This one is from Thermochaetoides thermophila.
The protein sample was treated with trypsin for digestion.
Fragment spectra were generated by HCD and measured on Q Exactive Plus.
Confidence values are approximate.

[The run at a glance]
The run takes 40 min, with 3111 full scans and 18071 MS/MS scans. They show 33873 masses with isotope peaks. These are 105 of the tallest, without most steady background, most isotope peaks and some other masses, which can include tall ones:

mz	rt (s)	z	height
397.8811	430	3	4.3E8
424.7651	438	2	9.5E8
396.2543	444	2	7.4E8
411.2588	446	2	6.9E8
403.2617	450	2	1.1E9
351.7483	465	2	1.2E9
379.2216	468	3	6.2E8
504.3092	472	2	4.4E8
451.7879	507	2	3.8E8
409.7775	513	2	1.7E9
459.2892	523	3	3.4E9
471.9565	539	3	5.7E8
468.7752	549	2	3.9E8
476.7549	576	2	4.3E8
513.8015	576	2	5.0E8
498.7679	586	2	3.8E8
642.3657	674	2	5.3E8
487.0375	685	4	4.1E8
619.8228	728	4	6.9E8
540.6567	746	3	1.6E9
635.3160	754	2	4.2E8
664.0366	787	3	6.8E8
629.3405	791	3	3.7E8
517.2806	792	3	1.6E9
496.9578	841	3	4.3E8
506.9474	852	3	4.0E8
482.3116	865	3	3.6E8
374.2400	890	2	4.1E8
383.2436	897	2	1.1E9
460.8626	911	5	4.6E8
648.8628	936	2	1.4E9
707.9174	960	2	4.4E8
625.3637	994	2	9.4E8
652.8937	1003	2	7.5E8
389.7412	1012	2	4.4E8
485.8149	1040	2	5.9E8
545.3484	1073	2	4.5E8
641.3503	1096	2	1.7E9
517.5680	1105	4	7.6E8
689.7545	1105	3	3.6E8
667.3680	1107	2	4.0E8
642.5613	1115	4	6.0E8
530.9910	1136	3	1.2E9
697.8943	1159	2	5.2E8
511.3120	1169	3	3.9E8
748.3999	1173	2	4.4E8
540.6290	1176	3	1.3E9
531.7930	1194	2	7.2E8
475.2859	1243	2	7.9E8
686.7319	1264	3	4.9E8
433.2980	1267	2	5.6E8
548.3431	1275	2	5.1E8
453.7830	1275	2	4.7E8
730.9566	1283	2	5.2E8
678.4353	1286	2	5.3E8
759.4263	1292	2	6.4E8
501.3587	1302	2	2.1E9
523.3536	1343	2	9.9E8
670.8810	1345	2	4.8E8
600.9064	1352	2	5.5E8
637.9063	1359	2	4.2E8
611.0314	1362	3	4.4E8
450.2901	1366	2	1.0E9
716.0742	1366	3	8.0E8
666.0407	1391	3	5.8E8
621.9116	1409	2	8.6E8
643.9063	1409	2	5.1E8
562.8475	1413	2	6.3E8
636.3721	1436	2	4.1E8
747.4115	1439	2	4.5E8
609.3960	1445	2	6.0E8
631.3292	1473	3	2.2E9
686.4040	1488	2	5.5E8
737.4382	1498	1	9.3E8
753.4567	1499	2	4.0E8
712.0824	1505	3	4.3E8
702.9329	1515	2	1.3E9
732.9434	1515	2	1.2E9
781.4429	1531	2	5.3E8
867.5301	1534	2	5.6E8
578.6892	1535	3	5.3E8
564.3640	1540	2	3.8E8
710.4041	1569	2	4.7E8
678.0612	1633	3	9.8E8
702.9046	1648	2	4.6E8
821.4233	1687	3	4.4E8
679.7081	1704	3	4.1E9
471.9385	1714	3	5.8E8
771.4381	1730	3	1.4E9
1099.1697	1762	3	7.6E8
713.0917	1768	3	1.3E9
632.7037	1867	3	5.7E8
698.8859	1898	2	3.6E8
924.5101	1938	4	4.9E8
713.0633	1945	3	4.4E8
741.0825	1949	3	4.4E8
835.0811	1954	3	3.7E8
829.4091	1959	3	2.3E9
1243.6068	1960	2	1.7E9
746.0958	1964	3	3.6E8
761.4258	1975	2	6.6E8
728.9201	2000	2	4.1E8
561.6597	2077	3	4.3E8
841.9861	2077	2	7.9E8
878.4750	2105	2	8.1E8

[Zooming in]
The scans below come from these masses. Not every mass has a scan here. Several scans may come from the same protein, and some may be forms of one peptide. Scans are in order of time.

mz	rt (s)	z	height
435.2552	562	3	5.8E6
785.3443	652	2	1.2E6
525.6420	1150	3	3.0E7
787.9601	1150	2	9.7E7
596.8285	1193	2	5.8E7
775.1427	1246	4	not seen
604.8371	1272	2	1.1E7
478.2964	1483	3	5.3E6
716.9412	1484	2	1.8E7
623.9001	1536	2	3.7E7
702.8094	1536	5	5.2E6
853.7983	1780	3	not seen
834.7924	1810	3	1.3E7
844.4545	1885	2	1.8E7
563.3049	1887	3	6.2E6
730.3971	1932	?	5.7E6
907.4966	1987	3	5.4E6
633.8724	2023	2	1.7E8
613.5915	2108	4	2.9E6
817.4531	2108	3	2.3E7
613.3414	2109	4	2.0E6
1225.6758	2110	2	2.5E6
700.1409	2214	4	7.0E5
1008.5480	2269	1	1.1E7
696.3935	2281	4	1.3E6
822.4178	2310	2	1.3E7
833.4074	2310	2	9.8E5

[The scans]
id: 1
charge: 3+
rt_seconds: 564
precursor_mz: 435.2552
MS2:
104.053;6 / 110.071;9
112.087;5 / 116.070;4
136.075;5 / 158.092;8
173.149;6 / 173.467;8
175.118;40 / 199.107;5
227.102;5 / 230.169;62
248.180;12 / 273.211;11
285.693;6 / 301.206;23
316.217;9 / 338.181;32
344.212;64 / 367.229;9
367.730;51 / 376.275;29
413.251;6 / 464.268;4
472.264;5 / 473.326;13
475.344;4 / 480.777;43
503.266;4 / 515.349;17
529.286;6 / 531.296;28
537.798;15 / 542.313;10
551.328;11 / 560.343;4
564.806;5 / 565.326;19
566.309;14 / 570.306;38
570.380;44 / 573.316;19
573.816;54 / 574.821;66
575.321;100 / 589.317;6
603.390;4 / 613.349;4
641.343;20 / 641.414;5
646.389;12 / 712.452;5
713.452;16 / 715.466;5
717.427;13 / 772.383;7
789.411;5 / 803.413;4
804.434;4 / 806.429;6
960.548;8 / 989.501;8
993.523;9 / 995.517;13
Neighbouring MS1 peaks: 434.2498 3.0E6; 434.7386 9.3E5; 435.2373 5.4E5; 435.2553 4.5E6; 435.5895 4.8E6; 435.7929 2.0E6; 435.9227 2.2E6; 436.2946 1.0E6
Identified fragments: imm(M) = 104.053 | imm(R-NH3) = 112.087 | y1-NH3 = 158.092 | y1 = 175.118 | cleaved tag = 230.169 | a1 = 316.217 | b1 = 344.212 | y4(2+) = 367.730 | y6-NH3(2+) = 472.264 | y6(2+) = 480.777 | y2-NH3 = 515.349 | a3 = 542.313 | AMK(tmt) internal = 560.343 | b6(2+) = 565.326 | b3 = 570.306 | a4 = 613.349 | b4 = 641.343 | y3-NH3 = 646.389 | y4-NH3 = 717.427 | b5 = 772.383 | y6 = 960.548
Proposed peptides:
1. (tmt)-NPEAMK(tmt)R 0.95
From: S-methyl-5'-thioadenosine phosphorylase (CTHT_0044080, G0S904, Chaetomium thermophilum)

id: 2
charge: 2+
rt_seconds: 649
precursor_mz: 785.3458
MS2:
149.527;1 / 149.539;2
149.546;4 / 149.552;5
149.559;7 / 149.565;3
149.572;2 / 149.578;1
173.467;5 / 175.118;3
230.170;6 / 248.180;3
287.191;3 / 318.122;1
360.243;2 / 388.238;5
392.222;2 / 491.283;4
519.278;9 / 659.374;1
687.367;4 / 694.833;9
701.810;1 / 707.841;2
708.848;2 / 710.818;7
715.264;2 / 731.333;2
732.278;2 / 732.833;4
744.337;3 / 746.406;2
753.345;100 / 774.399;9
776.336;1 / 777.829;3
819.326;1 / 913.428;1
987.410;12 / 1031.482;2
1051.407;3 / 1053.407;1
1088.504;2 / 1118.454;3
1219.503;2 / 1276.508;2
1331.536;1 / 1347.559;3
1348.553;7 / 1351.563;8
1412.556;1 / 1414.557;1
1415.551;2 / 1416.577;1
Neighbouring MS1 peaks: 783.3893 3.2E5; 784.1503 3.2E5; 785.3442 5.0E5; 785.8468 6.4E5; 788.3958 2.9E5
Identified fragments: y1 = 175.118 | cleaved tag = 230.170 | b1 = 287.191 | y2-NH3 = 318.122 | a2 = 360.243 | b2 = 388.238 | a3 = 491.283 | b3 = 519.278 | a5 = 659.374 | b5 = 687.367 | a6 = 746.406 | parent-CH4SO(2+) = 753.345 | b6 = 774.399 | parent-H2O(2+) = 776.336 | y7-CH4SO = 819.326 | y9-CH4SO = 987.410 | b8 = 1031.482 | y9 = 1051.407 | b9 = 1088.504 | y10-CH4SO = 1118.454 | y11-CH4SO = 1219.503
Proposed peptides:
1. (tmt)-GTMPASPC(cam)GM(ox)C(cam)R 0.99
From: Cytidine deaminase (CTHT_0057810, G0SCN0, Chaetomium thermophilum)

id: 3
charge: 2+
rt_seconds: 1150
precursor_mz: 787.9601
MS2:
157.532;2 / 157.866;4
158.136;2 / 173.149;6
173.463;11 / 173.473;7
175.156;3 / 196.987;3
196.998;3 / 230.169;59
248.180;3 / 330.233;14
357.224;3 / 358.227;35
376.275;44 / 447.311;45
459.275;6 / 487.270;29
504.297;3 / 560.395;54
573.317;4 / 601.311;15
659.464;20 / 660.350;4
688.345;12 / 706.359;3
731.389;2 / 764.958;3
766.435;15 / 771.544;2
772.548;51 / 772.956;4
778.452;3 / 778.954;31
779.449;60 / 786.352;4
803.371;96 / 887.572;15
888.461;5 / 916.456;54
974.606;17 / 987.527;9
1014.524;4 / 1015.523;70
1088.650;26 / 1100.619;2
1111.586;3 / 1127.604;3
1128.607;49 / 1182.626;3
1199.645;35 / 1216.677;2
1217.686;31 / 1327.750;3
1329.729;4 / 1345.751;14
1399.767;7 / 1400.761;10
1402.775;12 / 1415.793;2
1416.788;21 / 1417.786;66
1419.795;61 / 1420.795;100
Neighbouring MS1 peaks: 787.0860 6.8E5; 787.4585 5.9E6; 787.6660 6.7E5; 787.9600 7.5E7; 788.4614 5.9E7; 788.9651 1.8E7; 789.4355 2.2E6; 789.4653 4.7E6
Identified fragments: cleaved tag = 230.169 | a1 = 330.233 | b1 = 358.227 | y1 = 376.275 | y2 = 447.311 | a2 = 459.275 | b2 = 487.270 | y3 = 560.395 | a3 = 573.317 | b3 = 601.311 | y4 = 659.464 | a4 = 660.350 | b4 = 688.345 | y5 = 772.548 | parent-H2O(2+) = 778.954 | parent-NH3(2+) = 779.449 | b5-NH3 = 786.352 | b5 = 803.371 | y6 = 887.572 | a6 = 888.461 | b6 = 916.456 | y7 = 974.606 | a7 = 987.527 | b7 = 1015.523 | y8 = 1088.650 | a8 = 1100.619 | b8-NH3 = 1111.586 | b8 = 1128.607 | b9-NH3 = 1182.626 | b9 = 1199.645 | y9 = 1217.686
Proposed peptides:
1. (tmt)-QENSDLVLAK(tmt) 0.99
From: S-methyl-5'-thioadenosine phosphorylase (CTHT_0044080, G0S904, Chaetomium thermophilum)

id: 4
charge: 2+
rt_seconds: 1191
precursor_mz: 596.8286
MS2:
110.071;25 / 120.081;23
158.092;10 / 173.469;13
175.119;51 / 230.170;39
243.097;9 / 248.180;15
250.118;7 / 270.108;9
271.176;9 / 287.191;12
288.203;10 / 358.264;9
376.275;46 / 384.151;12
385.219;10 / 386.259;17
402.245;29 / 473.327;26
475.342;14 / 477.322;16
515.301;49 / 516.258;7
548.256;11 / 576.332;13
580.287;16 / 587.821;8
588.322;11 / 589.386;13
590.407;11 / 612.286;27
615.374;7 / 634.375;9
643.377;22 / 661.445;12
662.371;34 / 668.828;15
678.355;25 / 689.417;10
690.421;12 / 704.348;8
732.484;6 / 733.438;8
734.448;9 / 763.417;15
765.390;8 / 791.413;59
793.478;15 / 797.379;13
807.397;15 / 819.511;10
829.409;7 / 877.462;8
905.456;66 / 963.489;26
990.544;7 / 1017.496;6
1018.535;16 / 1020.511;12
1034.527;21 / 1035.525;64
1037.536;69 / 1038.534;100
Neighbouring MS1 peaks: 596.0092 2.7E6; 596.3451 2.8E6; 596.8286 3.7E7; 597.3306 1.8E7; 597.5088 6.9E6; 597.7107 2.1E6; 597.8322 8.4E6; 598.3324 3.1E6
Identified fragments: imm(F) = 120.081 | y1-NH3 = 158.092 | y1 = 175.119 | cleaved tag = 230.170 | y2-NH3 = 271.176 | b1 = 287.191 | y2 = 288.203 | a2 = 358.264 | y3-NH3 = 385.219 | b2 = 386.259 | y3 = 402.245 | b3 = 515.301 | parent-H2O(2+) = 587.821 | parent-H2O(2+) M+1 = 588.322 | a4 = 634.375 | b4 = 662.371 | y5 = 678.355 | a5 = 763.417 | b5 = 791.413 | y6 = 807.397 | a6 = 877.462 | b6 = 905.456 | a7 = 990.544 | b7 = 1018.535
Proposed peptides:
1. (tmt)-GVEFENLR 0.99
From: non-specific serine/threonine protein kinase (CTHT_0034970, G0S6N1, Chaetomium thermophilum)

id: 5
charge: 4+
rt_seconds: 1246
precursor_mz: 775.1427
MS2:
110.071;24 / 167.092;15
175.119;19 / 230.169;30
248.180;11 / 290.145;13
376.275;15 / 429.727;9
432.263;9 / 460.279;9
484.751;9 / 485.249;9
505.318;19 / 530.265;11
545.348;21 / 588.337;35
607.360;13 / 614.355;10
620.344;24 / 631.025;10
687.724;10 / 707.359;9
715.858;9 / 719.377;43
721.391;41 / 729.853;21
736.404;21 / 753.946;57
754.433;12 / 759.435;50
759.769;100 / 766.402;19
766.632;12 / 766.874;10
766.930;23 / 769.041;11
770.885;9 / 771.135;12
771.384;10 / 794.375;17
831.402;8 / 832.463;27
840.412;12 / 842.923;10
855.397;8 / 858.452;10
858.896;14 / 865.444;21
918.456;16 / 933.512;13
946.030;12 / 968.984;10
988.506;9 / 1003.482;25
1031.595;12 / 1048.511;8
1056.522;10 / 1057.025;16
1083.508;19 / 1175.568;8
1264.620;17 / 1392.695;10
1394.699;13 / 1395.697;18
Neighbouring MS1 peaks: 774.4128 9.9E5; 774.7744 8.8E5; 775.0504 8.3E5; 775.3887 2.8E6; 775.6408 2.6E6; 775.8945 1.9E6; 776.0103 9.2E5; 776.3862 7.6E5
Identified fragments: imm(H) = 110.071 | cleaved tag = 230.169 | y1 = 376.275 | y5(2+) = 429.727 | b2 = 460.279 | y6-H2O(2+) = 484.751 | y6-NH3(2+) = 485.249 | y2 = 505.318 | b3 = 588.337 | y3 = 620.344 | y10(2+) = 707.359 | b4 = 719.377 | y4 = 721.391 | parent-NH3(4+) = 770.885 | parent-NH3(4+) M+1 = 771.135 | parent-NH3(4+) M+2 = 771.384 | y12-H2O(2+) = 831.402 | b5 = 832.463 | y12(2+) = 840.412 | b13(2+) = 842.923 | y5 = 858.452 | y14(2+) = 918.456 | b6 = 933.512 | y15(2+) = 968.984 | b17(2+) = 1056.522 | b17(2+) M+1 = 1057.025 | y10-H2O = 1395.697
Proposed peptides:
1. (tmt)-MVQMLTNNTGVEHIQADQHTDEK(tmt) 0.99
From: Putative recessive suppressor of secretory protein (CTHT_0073800, G0SHY3, Chaetomium thermophilum)

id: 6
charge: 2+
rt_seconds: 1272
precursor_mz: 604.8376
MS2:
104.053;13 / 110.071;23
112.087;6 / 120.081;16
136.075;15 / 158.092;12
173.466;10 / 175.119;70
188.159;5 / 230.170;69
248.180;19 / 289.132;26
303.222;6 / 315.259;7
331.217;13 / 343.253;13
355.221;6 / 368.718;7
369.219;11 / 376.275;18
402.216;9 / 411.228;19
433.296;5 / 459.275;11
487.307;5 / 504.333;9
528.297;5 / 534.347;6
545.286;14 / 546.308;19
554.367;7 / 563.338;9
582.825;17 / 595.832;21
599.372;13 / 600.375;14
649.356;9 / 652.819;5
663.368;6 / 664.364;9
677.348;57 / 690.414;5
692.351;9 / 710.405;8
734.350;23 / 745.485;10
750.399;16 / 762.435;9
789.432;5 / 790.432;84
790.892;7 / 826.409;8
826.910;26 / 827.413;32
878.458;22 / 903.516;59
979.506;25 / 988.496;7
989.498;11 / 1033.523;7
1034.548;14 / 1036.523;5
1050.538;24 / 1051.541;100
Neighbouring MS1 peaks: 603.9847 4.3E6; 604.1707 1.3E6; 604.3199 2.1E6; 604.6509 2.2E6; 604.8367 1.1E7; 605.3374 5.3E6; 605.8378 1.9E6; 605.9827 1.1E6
Identified fragments: imm(M) = 104.053 | imm(R-NH3) = 112.087 | y1-NH3 = 158.092 | y1 = 175.119 | cleaved tag = 230.170 | y2-NH3 = 289.132 | a1 = 303.222 | b1 = 331.217 | y3-NH3 = 402.216 | b2 = 459.275 | b3-H2O = 528.297 | b3 = 546.308 | parent-H2O(2+) = 595.832 | a4 = 649.356 | y5 = 663.368 | b4 = 677.348 | y6 = 750.399 | a5 = 762.435 | b5 = 790.432 | y7 = 878.458 | b6 = 903.516 | b7 = 1034.548
Proposed peptides:
1. (tmt)-TQSMLLMR 0.99
From: Exportin-1 C-terminal domain-containing protein (CTHT_0002400, G0RZB7, Chaetomium thermophilum)

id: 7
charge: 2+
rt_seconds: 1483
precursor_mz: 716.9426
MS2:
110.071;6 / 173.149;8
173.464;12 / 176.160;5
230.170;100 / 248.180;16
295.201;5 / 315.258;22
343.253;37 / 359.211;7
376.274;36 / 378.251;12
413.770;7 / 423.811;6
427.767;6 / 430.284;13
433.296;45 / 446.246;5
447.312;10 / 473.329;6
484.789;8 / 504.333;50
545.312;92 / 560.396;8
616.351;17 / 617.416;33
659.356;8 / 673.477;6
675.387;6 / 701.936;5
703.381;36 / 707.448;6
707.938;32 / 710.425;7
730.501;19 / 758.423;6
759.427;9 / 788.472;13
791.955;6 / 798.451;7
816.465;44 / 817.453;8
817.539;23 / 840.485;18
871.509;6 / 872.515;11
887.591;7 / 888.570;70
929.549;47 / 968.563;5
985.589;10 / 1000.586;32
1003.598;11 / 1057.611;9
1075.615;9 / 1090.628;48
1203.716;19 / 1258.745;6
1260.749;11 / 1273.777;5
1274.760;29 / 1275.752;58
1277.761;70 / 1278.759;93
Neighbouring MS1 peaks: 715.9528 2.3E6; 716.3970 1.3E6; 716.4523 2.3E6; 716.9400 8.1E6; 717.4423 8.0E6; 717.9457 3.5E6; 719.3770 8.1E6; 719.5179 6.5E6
Identified fragments: cleaved tag = 230.170 | a1 = 315.258 | b1 = 343.253 | y1 = 376.274 | b2 = 430.284 | y2 = 433.296 | y3 = 504.333 | b3 = 545.312 | b4 = 616.351 | y4 = 617.416 | a5 = 675.387 | b5 = 703.381 | parent-H2O(2+) = 707.938 | y5 = 730.501 | a6 = 788.472 | b6-H2O = 798.451 | b6 = 816.465 | y6 = 817.539 | y7 = 888.570 | b7 = 929.549 | y8-H2O = 985.589 | b8 = 1000.586 | y8 = 1003.598 | b9 = 1057.611 | y9 = 1090.628
Proposed peptides:
1. (tmt)-LSDASLLAGK(tmt) 0.99
From: Putative recessive suppressor of secretory protein (CTHT_0073800, G0SHY3, Chaetomium thermophilum)

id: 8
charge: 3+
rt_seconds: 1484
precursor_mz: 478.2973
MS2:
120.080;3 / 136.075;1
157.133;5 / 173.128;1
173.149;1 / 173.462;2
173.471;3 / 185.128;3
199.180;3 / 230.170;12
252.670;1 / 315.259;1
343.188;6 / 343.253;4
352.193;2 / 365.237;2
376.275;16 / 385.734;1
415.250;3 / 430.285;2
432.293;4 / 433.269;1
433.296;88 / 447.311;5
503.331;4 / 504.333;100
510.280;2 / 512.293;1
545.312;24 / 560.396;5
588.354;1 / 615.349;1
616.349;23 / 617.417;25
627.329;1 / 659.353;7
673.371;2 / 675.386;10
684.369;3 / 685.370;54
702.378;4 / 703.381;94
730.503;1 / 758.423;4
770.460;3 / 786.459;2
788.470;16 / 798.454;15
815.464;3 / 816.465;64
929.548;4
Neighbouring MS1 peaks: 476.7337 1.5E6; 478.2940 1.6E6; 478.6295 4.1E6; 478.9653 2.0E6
The same neutral mass as scan 7, in a different charge state and at about the same time. The peaks in common include scan 7's b5, b6, b7, y1, y2, y3, y4 and y5.
Identified fragments: LA-CO internal = 157.133 | LA internal = 185.128 | cleaved tag = 230.170 | y3(2+) = 252.670 | a1 = 315.259 | b1 = 343.253 | y1 = 376.275 | b2 = 430.285 | y2 = 433.296 | y3 = 504.333 | b3 = 545.312 | a4 = 588.354 | b4 = 616.349 | y4 = 617.417 | a5 = 675.386 | b5-H2O = 685.370 | b5 = 703.381 | y5 = 730.503 | a6 = 788.470 | b6-H2O = 798.454 | b6 = 816.465 | b7 = 929.548
Proposed peptides:
1. (tmt)-LSDASLLAGK(tmt) 0.99
From: Putative recessive suppressor of secretory protein (CTHT_0073800, G0SHY3, Chaetomium thermophilum)

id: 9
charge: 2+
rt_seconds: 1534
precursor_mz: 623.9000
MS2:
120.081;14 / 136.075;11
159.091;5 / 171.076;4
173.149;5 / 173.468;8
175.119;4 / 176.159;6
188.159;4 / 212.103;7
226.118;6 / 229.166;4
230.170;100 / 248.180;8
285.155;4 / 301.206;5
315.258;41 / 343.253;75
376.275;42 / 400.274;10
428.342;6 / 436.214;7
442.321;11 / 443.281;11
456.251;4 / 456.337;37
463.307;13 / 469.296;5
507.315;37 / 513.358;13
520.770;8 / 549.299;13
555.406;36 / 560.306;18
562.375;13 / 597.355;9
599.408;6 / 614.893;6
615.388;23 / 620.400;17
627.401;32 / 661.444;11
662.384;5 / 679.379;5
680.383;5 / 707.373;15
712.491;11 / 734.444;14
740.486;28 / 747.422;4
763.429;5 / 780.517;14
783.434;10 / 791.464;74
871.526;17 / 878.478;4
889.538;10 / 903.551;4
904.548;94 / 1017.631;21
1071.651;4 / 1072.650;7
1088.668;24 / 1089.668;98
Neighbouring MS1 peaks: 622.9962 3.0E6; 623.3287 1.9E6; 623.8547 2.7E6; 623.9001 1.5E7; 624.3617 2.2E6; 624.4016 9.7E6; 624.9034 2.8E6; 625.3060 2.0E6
Identified fragments: cleaved tag = 230.170 | IGN internal = 285.155 | a1 = 315.258 | b1 = 343.253 | y1 = 376.275 | a2 = 428.342 | b2 = 456.337 | y2 = 507.315 | b3 = 513.358 | a4 = 599.408 | parent-H2O(2+) = 614.893 | parent-NH3(2+) = 615.388 | y3 = 620.400 | b4 = 627.401 | a5 = 712.491 | y4 = 734.444 | b5 = 740.486 | y5 = 791.464 | b6 = 871.526 | y6 = 904.548
Proposed peptides:
1. (tmt)-IIGNIMK(tmt) 0.99
From: Exportin-1 C-terminal domain-containing protein (CTHT_0002400, G0RZB7, Chaetomium thermophilum)
Apparently also in the isolation window: (tmt)-NVPGWQEAVVVSK(tmt) (3+), giving b2 = 443.281 | y2 = 463.307 | y3 = 562.375 | b4 = 597.355 | y4 = 661.444 | b5 = 783.434

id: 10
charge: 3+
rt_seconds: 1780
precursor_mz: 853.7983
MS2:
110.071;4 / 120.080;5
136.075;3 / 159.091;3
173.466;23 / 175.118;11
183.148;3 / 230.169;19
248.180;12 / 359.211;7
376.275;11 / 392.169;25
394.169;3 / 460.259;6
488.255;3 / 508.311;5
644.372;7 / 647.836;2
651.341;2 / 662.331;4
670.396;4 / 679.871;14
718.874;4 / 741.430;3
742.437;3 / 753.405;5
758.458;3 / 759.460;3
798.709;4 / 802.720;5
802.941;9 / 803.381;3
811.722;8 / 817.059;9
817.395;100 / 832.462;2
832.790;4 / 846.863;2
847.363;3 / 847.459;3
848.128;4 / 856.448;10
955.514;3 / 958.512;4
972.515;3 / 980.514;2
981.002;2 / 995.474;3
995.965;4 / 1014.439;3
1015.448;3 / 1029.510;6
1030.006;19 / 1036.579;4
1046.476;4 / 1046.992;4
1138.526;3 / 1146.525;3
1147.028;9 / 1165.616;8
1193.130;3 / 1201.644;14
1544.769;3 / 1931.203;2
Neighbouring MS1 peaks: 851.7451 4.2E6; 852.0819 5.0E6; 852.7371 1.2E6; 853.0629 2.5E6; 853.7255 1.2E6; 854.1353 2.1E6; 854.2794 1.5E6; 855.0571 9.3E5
Identified fragments: none made
Proposed peptides: unassigned

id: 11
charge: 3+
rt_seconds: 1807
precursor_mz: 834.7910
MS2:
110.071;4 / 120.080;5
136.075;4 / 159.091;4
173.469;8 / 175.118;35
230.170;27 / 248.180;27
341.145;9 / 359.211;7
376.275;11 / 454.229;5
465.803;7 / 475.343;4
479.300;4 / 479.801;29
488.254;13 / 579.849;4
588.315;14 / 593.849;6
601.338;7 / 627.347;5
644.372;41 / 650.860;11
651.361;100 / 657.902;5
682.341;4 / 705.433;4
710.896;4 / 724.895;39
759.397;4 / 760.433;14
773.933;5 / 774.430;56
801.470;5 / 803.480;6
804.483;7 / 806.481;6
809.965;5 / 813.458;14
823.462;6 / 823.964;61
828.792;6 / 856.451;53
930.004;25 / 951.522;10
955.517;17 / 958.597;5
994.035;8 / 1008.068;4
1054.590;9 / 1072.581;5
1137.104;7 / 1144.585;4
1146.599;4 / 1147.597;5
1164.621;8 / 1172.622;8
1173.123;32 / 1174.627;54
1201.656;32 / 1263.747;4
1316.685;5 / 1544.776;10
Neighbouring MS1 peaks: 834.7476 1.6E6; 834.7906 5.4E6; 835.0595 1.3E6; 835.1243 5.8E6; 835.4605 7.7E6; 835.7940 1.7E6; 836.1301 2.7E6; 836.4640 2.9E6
Identified fragments: imm(F) = 120.080 | y1 = 175.118 | cleaved tag = 230.170 | PDQ internal = 341.145 | b1 = 359.211 | PDQI internal = 454.229 | b4(2+) = 479.801 | b2 = 488.254 | b6(2+) = 593.849 | b3 = 601.338 | y5-NH3 = 627.347 | y5 = 644.372 | b7(2+) = 651.361 | PDQIID internal = 682.341 | b8(2+) = 724.895 | y6 = 759.397 | b9(2+) = 774.430 | b10(2+) = 823.964 | parent-H2O(3+) = 828.792 | y7 = 856.451 | b12(2+) = 930.004 | y14(2+) = 951.522 | y8 = 955.517 | b4 = 958.597 | b13(2+) = 994.035 | y15(2+) = 1008.068 | y9 = 1054.590 | y16(2+) = 1072.581 | b16(2+) = 1164.621 | y10 = 1201.656 | y11 = 1316.685 | y13 = 1544.776
Proposed peptides:
1. (tmt)-EEIK(tmt)PMDFVVPDQIIDR 0.99
From: S-methyl-5'-thioadenosine phosphorylase (CTHT_0044080, G0S904, Chaetomium thermophilum)

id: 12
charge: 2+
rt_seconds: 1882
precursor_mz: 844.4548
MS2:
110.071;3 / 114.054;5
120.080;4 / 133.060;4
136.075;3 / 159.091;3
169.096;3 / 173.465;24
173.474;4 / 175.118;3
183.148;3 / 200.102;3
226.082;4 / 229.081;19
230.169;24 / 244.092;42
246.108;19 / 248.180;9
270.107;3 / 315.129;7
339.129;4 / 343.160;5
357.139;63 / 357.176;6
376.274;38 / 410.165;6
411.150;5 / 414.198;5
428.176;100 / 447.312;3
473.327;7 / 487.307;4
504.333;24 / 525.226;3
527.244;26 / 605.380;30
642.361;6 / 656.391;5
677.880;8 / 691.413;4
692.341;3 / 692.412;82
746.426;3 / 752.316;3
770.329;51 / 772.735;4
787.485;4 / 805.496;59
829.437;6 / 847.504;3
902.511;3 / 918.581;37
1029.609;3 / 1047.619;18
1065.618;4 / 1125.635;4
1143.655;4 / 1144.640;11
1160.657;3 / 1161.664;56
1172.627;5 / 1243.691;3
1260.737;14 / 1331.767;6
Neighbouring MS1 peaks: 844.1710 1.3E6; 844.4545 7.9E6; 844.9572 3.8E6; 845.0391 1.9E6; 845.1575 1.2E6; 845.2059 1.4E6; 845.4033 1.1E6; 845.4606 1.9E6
Identified fragments: b1 = 114.054 | QA internal = 200.102 | b2 = 229.081 | cleaved tag = 230.169 | DQ internal = 244.092 | DQA internal = 315.129 | b3-H2O = 339.129 | VNE internal = 343.160 | b3 = 357.139 | NEL internal = 357.176 | y1 = 376.274 | b4-H2O = 410.165 | b4-NH3 = 411.150 | DQAV internal = 414.198 | b4 = 428.176 | y2-NH3 = 487.307 | y2 = 504.333 | b5 = 527.244 | y3 = 605.380 | y4 = 692.412 | b7-H2O = 752.316 | b7 = 770.329 | y5-H2O = 787.485 | y5 = 805.496 | y6 = 918.581 | y7-H2O = 1029.609 | y7 = 1047.619 | y8-H2O = 1143.655 | y8-NH3 = 1144.640 | y8 = 1161.664 | y9 = 1260.737 | y10 = 1331.767
Proposed peptides:
1. (ac)-ADQAVNELLSTQK(tmt) 0.99
From: COP9 signalosome complex subunit 6 (CTHT_0037820, G0S874, Chaetomium thermophilum)

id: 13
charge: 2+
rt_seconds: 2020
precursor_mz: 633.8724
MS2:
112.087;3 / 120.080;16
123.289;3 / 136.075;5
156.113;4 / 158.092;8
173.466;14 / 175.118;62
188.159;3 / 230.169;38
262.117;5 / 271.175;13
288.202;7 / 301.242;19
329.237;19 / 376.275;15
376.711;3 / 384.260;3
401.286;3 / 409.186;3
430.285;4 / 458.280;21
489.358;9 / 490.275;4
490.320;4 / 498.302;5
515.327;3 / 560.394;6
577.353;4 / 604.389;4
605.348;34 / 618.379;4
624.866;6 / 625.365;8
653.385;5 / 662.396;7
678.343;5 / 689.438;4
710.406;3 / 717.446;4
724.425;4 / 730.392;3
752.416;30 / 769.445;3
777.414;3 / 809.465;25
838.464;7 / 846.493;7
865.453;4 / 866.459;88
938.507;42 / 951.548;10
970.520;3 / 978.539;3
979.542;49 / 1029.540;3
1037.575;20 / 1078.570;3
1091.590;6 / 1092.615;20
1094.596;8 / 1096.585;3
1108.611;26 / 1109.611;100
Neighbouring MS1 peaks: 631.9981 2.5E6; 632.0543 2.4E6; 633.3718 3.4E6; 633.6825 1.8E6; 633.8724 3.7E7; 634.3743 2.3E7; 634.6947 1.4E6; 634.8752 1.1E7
Identified fragments: imm(R-NH3) = 112.087 | imm(F) = 120.080 | y1-NH3 = 158.092 | y1 = 175.118 | cleaved tag = 230.169 | FN internal = 262.117 | y2-NH3 = 271.175 | y2 = 288.202 | a1 = 301.242 | b1 = 329.237 | y3-NH3 = 384.260 | y3 = 401.286 | FFN internal = 409.186 | a2 = 430.285 | b2 = 458.280 | y4-NH3 = 498.302 | y4 = 515.327 | a3 = 577.353 | b3 = 605.348 | parent-H2O(2+) = 624.866 | parent-NH3(2+) = 625.365 | y5 = 662.396 | a4 = 724.425 | b4 = 752.416 | y6 = 809.465 | a5 = 838.464 | b5 = 866.459 | y7 = 938.507 | a6 = 951.548 | b6 = 979.542
Proposed peptides:
1. (tmt)-VEFFNLLR 0.99
From: Exportin-1 C-terminal domain-containing protein (CTHT_0002400, G0RZB7, Chaetomium thermophilum)

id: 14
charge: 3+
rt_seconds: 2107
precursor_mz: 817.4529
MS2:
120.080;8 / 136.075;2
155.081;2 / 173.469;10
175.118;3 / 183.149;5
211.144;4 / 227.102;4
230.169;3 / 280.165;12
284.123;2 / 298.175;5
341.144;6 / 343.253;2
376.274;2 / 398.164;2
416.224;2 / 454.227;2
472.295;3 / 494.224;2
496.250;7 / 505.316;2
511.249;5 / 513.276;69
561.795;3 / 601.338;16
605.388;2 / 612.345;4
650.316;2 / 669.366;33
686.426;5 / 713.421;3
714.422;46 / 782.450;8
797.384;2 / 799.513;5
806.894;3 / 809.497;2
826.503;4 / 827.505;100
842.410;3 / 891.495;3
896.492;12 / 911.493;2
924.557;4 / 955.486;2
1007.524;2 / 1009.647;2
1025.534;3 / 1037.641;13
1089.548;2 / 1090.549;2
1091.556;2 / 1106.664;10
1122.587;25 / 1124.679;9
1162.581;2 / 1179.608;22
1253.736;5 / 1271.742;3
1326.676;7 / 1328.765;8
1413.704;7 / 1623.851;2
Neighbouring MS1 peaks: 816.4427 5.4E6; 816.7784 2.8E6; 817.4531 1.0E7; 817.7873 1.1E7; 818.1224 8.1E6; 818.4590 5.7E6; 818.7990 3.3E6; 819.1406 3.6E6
Identified fragments: imm(F) = 120.080 | GP internal = 155.081 | y1 = 175.118 | LP-CO internal = 183.149 | LP internal = 211.144 | PE internal = 227.102 | cleaved tag = 230.169 | PLS-H2O internal = 280.165 | GPE internal = 284.123 | PLS internal = 298.175 | PEN internal = 341.144 | b1 = 343.253 | GPEN internal = 398.164 | y4 = 416.224 | PENL internal = 454.227 | b2 = 472.295 | y5-NH3 = 496.250 | PENLG internal = 511.249 | y5 = 513.276 | y11(2+) = 561.795 | b3 = 601.338 | y6 = 612.345 | y7 = 669.366 | a4 = 686.426 | b4 = 714.422 | y8 = 782.450 | a5 = 799.513 | b5-H2O = 809.497 | b5 = 827.505 | y9 = 896.492 | b6 = 924.557 | y10-H2O = 1007.524 | a7 = 1009.647 | y10 = 1025.534 | b7 = 1037.641 | b8-H2O = 1106.664 | y11 = 1122.587 | b8 = 1124.679 | y12-NH3 = 1162.581 | y12 = 1179.608 | b9-H2O = 1253.736 | b9 = 1271.742 | y13 = 1326.676 | b10 = 1328.765 | y14 = 1413.704 | y16 = 1623.851
Proposed peptides:
1. (tmt)-LEELLPLSFGPENLGVPGPSR 0.99
From: Cytidine deaminase (CTHT_0057810, G0SCN0, Chaetomium thermophilum)

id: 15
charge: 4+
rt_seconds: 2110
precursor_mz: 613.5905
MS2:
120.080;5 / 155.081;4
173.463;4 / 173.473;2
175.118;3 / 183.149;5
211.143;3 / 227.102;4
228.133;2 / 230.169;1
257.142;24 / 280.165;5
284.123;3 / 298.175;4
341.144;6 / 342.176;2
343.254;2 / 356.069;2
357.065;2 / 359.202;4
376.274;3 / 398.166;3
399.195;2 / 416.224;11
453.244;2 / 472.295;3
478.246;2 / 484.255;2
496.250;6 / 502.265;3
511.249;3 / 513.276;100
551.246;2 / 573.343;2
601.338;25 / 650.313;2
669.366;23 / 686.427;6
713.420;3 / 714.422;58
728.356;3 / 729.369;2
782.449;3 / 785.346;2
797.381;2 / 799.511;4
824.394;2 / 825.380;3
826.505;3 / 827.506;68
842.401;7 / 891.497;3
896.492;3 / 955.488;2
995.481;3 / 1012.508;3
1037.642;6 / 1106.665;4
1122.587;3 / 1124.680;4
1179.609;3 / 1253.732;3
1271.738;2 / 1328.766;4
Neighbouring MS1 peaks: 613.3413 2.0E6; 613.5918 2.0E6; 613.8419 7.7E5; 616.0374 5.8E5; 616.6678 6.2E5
Identified fragments: imm(F) = 120.080 | GP internal = 155.081 | y1 = 175.118 | LP-CO internal = 183.149 | LP internal = 211.143 | PE internal = 227.102 | NL internal = 228.133 | cleaved tag = 230.169 | y5(2+) = 257.142 | PLS-H2O internal = 280.165 | GPE internal = 284.123 | PLS internal = 298.175 | PEN internal = 341.144 | y3-NH3 = 342.176 | b1 = 343.254 | y3 = 359.202 | GPEN internal = 398.166 | y4-NH3 = 399.195 | y4 = 416.224 | b2 = 472.295 | y5-NH3 = 496.250 | PLSFG internal = 502.265 | PENLG internal = 511.249 | y5 = 513.276 | a3 = 573.343 | b3 = 601.338 | y7 = 669.366 | a4 = 686.427 | b4 = 714.422 | y8 = 782.449 | a5 = 799.511 | b5 = 827.506 | y9 = 896.492 | b7 = 1037.642 | b8-H2O = 1106.665 | y11 = 1122.587 | b8 = 1124.680 | y12 = 1179.609 | b9-H2O = 1253.732 | b9 = 1271.738 | b10 = 1328.766
Proposed peptides:
1. (tmt)-LEELLPLSFGPENLGVPGPSR picked at isotope +1 0.99
From: Cytidine deaminase (CTHT_0057810, G0SCN0, Chaetomium thermophilum)

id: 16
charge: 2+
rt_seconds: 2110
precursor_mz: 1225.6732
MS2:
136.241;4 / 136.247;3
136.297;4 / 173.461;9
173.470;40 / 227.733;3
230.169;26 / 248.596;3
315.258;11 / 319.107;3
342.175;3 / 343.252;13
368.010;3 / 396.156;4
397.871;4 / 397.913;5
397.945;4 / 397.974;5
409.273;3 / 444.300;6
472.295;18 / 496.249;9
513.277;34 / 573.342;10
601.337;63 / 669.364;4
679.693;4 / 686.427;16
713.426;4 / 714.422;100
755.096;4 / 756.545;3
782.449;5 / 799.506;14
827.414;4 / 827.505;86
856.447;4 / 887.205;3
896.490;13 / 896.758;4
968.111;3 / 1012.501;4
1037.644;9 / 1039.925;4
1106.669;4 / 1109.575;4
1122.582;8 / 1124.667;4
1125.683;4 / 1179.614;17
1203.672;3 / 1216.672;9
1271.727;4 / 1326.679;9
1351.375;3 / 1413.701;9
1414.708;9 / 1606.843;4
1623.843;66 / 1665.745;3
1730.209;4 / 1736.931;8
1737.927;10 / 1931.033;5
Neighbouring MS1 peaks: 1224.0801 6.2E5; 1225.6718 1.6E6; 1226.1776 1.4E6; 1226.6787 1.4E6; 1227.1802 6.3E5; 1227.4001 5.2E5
Same neutral mass as scan 14, at another charge and at about the same time. Recurring here: that scan's y7, y8, y9, y11, y12, y13, y14 and y16.
Identified fragments: cleaved tag = 230.169 | a1 = 315.258 | y3-NH3 = 342.175 | b1 = 343.252 | a2 = 444.300 | b2 = 472.295 | y5-NH3 = 496.249 | y5 = 513.277 | a3 = 573.342 | b3 = 601.337 | y7 = 669.364 | a4 = 686.427 | b4 = 714.422 | y8 = 782.449 | a5 = 799.506 | b5 = 827.505 | y9 = 896.490 | b7 = 1037.644 | b8-H2O = 1106.669 | y11 = 1122.582 | b8 = 1124.667 | y12 = 1179.614 | parent-H2O(2+) = 1216.672 | b9 = 1271.727 | y13 = 1326.679 | y14 = 1413.701 | y14 M+1 = 1414.708 | y16 = 1623.843 | y17 = 1736.931 | y17 M+1 = 1737.927
Proposed peptides:
1. (tmt)-LEELLPLSFGPENLGVPGPSR 0.99
From: Cytidine deaminase (CTHT_0057810, G0SCN0, Chaetomium thermophilum)

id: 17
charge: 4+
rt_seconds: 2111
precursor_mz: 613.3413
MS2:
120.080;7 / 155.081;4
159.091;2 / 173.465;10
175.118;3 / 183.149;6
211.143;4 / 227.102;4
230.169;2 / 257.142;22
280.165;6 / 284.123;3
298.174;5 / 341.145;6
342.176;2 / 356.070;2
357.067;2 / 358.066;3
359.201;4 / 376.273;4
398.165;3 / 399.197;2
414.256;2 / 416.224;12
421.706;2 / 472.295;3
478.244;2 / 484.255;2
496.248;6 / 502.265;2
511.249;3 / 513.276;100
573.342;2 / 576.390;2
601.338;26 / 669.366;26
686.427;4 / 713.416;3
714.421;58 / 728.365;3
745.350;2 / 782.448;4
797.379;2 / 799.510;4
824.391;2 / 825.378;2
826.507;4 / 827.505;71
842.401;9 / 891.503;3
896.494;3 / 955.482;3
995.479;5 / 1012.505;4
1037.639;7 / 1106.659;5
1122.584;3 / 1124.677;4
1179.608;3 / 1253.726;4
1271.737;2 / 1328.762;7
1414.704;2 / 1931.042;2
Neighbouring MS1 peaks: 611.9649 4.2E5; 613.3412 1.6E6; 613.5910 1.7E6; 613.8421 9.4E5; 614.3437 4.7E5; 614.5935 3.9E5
The same neutral mass as scan 14, in a different charge state and at about the same time. Recurring here: scan 14's y1, y4, y5, y7, y8, y9, y11 and y12.
Identified fragments: imm(F) = 120.080 | GP internal = 155.081 | y1 = 175.118 | LP-CO internal = 183.149 | LP internal = 211.143 | PE internal = 227.102 | cleaved tag = 230.169 | y5(2+) = 257.142 | PLS-H2O internal = 280.165 | GPE internal = 284.123 | PLS internal = 298.174 | PEN internal = 341.145 | y3-NH3 = 342.176 | y3 = 359.201 | GPEN internal = 398.165 | y4-NH3 = 399.197 | y4 = 416.224 | b2 = 472.295 | y5-NH3 = 496.248 | PLSFG internal = 502.265 | PENLG internal = 511.249 | y5 = 513.276 | a3 = 573.342 | b3 = 601.338 | y7 = 669.366 | a4 = 686.427 | b4 = 714.421 | y8 = 782.448 | a5 = 799.510 | b5 = 827.505 | y9 = 896.494 | b7 = 1037.639 | b8-H2O = 1106.659 | y11 = 1122.584 | b8 = 1124.677 | y12 = 1179.608 | b9-H2O = 1253.726 | b9 = 1271.737 | b10 = 1328.762
Proposed peptides:
1. (tmt)-LEELLPLSFGPENLGVPGPSR 0.99
From: Cytidine deaminase (CTHT_0057810, G0SCN0, Chaetomium thermophilum)

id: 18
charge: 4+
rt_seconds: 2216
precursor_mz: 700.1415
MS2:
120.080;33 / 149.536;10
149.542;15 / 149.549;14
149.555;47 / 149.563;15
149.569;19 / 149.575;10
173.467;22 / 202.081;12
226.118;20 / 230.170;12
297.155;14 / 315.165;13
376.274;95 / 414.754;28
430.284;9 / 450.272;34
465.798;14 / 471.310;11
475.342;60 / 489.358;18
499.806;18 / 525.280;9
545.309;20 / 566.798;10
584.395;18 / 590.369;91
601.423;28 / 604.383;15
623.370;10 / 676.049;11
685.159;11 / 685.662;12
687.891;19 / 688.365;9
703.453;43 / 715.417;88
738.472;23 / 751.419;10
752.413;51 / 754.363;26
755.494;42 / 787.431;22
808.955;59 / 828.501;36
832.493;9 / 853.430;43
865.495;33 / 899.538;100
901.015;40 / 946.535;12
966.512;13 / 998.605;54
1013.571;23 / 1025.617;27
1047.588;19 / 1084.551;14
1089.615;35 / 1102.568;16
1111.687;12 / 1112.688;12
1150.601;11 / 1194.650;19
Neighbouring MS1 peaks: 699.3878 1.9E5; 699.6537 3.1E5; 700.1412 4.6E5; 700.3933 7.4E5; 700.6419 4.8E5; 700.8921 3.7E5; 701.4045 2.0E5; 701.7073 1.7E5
Identified fragments: imm(F) = 120.080 | cleaved tag = 230.170 | ISN-H2O internal = 297.155 | ISN internal = 315.165 | y1 = 376.274 | y2 = 489.358 | y7(2+) = 545.309 | y3 = 604.383 | y10(2+) = 715.417 | y4 = 751.419 | b4 = 754.363 | b5 = 853.430 | b6 = 966.512 | y7-CH4SO = 1025.617 | y7 = 1089.615 | b8-H2O = 1150.601
Proposed peptides:
1. (tmt)-M(ox)FTEVLTTISNIIPLQM(ox)DLK(tmt) 0.90
From: Exportin-1 C-terminal domain-containing protein (CTHT_0002400, G0RZB7, Chaetomium thermophilum)

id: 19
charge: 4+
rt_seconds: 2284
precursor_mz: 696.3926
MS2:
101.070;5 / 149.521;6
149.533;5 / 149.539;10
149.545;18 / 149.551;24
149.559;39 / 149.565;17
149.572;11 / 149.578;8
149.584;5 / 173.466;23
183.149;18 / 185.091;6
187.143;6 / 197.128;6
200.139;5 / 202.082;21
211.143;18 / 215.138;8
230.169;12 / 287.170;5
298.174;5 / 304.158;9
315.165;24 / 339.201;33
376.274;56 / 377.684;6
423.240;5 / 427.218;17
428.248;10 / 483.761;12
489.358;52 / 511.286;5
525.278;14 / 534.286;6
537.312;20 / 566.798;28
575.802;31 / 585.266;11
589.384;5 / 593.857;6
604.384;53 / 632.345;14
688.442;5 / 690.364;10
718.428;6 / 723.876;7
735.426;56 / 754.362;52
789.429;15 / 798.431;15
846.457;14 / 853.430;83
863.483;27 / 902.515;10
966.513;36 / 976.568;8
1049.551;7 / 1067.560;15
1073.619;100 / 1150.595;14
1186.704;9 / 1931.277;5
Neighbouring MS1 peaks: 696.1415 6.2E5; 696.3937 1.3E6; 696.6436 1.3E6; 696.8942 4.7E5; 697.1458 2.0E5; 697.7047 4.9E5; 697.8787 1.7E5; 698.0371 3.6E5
Identified fragments: imm(Q) = 101.070 | IP-CO internal = 183.149 | LT-CO internal = 187.143 | LT-H2O internal = 197.128 | SN internal = 202.082 | IP internal = 211.143 | LT internal = 215.138 | cleaved tag = 230.169 | ISN internal = 315.165 | PLQ internal = 339.201 | y1 = 376.274 | y5-H2O(2+) = 423.240 | ISNI internal = 428.248 | y2 = 489.358 | y7(2+) = 537.312 | PLQMD internal = 585.266 | y8(2+) = 593.857 | y3 = 604.384 | b4-CH4SO = 690.364 | y4 = 735.426 | b4 = 754.362 | b5-CH4SO = 789.429 | y5-NH3 = 846.457 | b5 = 853.430 | y5 = 863.483 | b6-CH4SO = 902.515 | b6 = 966.513 | y6 = 976.568 | b7-H2O = 1049.551 | b7 = 1067.560 | y7 = 1073.619 | b8-H2O = 1150.595 | y8 = 1186.704
Proposed peptides:
1. (tmt)-M(ox)FTEVLTTISNIIPLQMDLK(tmt) picked at isotope +1 0.99
From: Exportin-1 C-terminal domain-containing protein (CTHT_0002400, G0RZB7, Chaetomium thermophilum)

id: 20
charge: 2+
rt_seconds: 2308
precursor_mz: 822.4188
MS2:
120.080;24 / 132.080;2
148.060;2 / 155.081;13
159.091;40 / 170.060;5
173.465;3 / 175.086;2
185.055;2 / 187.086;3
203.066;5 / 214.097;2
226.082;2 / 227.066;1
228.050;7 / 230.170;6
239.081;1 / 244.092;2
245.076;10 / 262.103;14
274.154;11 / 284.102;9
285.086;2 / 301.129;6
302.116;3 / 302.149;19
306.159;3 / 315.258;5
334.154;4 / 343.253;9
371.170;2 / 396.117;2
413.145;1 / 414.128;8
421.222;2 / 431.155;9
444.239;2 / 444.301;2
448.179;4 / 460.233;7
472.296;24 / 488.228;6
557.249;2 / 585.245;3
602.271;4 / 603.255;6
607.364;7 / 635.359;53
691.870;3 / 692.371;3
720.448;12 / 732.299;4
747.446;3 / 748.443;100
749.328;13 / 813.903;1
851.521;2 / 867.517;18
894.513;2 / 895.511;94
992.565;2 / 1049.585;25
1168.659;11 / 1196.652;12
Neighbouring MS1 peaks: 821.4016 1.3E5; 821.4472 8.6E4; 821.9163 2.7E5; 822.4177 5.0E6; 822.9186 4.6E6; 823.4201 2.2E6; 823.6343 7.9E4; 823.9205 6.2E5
Identified fragments: imm(F) = 120.080 | y1 = 148.060 | PG internal = 155.081 | imm(W) = 159.091 | cleaved tag = 230.170 | y2-H2O = 244.092 | y2-NH3 = 245.076 | y2 = 262.103 | WN internal = 301.129 | FPG internal = 302.149 | FW-CO internal = 306.159 | a1 = 315.258 | FW internal = 334.154 | b1 = 343.253 | y3-NH3 = 431.155 | a2 = 444.301 | y3 = 448.179 | b2 = 472.296 | PGFW internal = 488.228 | PGFWN internal = 602.271 | a3 = 607.364 | b3 = 635.359 | a4 = 720.448 | y6-NH3 = 732.299 | b4 = 748.443 | y6 = 749.328 | parent-NH3(2+) = 813.903 | a5 = 867.517 | b5 = 895.511 | b6 = 992.565 | b7 = 1049.585 | a8 = 1168.659 | b8 = 1196.652
Proposed peptides:
1. (tmt)-IEYLFPGFWNE 0.99
From: S-methyl-5'-thioadenosine phosphorylase (CTHT_0044080, G0S904, Chaetomium thermophilum)

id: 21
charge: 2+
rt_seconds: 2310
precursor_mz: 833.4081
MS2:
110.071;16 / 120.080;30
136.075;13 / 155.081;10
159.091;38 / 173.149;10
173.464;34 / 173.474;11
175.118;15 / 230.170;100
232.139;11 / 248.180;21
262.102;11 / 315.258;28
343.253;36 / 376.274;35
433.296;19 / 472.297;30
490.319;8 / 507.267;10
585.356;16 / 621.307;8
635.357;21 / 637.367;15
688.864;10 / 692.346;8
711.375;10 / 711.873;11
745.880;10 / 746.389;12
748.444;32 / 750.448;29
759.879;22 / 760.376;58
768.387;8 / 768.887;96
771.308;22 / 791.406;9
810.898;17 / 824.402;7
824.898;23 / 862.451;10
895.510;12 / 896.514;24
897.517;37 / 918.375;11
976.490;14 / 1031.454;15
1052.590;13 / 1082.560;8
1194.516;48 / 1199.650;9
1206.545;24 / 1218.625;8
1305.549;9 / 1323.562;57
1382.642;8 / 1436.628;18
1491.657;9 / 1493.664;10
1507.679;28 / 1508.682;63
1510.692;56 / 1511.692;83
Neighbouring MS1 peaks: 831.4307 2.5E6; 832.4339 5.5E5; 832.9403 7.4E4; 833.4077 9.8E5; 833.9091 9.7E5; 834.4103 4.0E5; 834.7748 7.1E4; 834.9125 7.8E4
Identified fragments: none made
Proposed peptides: none found

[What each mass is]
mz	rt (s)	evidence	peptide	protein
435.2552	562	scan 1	(tmt)-NPEAMK(tmt)R	S-methyl-5'-thioadenosine phosphorylase (G0S904)
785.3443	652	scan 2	(tmt)-GTMPASPC(cam)GM(ox)C(cam)R	Cytidine deaminase (G0SCN0)
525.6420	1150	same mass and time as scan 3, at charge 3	(tmt)-QENSDLVLAK(tmt)	S-methyl-5'-thioadenosine phosphorylase (G0S904)
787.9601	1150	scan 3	(tmt)-QENSDLVLAK(tmt)	S-methyl-5'-thioadenosine phosphorylase (G0S904)
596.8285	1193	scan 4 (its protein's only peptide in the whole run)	(tmt)-GVEFENLR	non-specific serine/threonine protein kinase (G0S6N1) (rests on one peptide)
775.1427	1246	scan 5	(tmt)-MVQMLTNNTGVEHIQADQHTDEK(tmt)	Putative recessive suppressor of secretory protein (G0SHY3)
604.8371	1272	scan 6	(tmt)-TQSMLLMR	Exportin-1 C-terminal domain-containing protein (G0RZB7)
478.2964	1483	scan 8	(tmt)-LSDASLLAGK(tmt)	Putative recessive suppressor of secretory protein (G0SHY3)
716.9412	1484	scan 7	(tmt)-LSDASLLAGK(tmt)	Putative recessive suppressor of secretory protein (G0SHY3)
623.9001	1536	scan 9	(tmt)-IIGNIMK(tmt)	Exportin-1 C-terminal domain-containing protein (G0RZB7)
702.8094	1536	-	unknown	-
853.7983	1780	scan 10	unknown	-
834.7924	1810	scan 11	(tmt)-EEIK(tmt)PMDFVVPDQIIDR	S-methyl-5'-thioadenosine phosphorylase (G0S904)
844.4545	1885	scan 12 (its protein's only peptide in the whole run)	(ac)-ADQAVNELLSTQK(tmt)	COP9 signalosome complex subunit 6 (G0S874) (rests on one peptide)
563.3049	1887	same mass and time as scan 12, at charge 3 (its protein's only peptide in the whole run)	(ac)-ADQAVNELLSTQK(tmt)	COP9 signalosome complex subunit 6 (G0S874) (rests on one peptide)
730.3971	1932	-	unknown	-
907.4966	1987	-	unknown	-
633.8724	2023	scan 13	(tmt)-VEFFNLLR	Exportin-1 C-terminal domain-containing protein (G0RZB7)
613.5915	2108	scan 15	(tmt)-LEELLPLSFGPENLGVPGPSR picked at isotope +1	Cytidine deaminase (G0SCN0)
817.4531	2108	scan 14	(tmt)-LEELLPLSFGPENLGVPGPSR	Cytidine deaminase (G0SCN0)
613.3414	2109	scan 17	(tmt)-LEELLPLSFGPENLGVPGPSR	Cytidine deaminase (G0SCN0)
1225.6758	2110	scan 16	(tmt)-LEELLPLSFGPENLGVPGPSR	Cytidine deaminase (G0SCN0)
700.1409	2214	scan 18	(tmt)-M(ox)FTEVLTTISNIIPLQM(ox)DLK(tmt)	Exportin-1 C-terminal domain-containing protein (G0RZB7)
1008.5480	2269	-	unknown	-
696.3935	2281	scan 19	(tmt)-M(ox)FTEVLTTISNIIPLQMDLK(tmt) picked at isotope +1	Exportin-1 C-terminal domain-containing protein (G0RZB7)
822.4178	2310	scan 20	(tmt)-IEYLFPGFWNE	S-methyl-5'-thioadenosine phosphorylase (G0S904)
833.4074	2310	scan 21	unknown	-

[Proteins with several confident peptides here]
- Scans 1, 3, 11 and 20: 4 peptides of S-methyl-5'-thioadenosine phosphorylase (CTHT_0044080, G0S904, Chaetomium thermophilum). These scans cover residues 103-119, 262-271 and 291-308 of its 308 residues.
- Scans 2, 14, 15, 16 and 17: 2 peptides of Cytidine deaminase (CTHT_0057810, G0SCN0, Chaetomium thermophilum). These scans cover residues 125-136 and 163-183 of its 183 residues.
- Scans 5, 7 and 8: 2 peptides of Putative recessive suppressor of secretory protein (CTHT_0073800, G0SHY3, Chaetomium thermophilum). These scans cover residues 41-50 and 350-372 of its 718 residues.
- Scans 6, 9, 13, 18 and 19: 4 peptides of Exportin-1 C-terminal domain-containing protein (CTHT_0002400, G0RZB7, Chaetomium thermophilum). These scans cover residues 238-257, 650-656, 809-816 and 906-913 of its 1043 residues.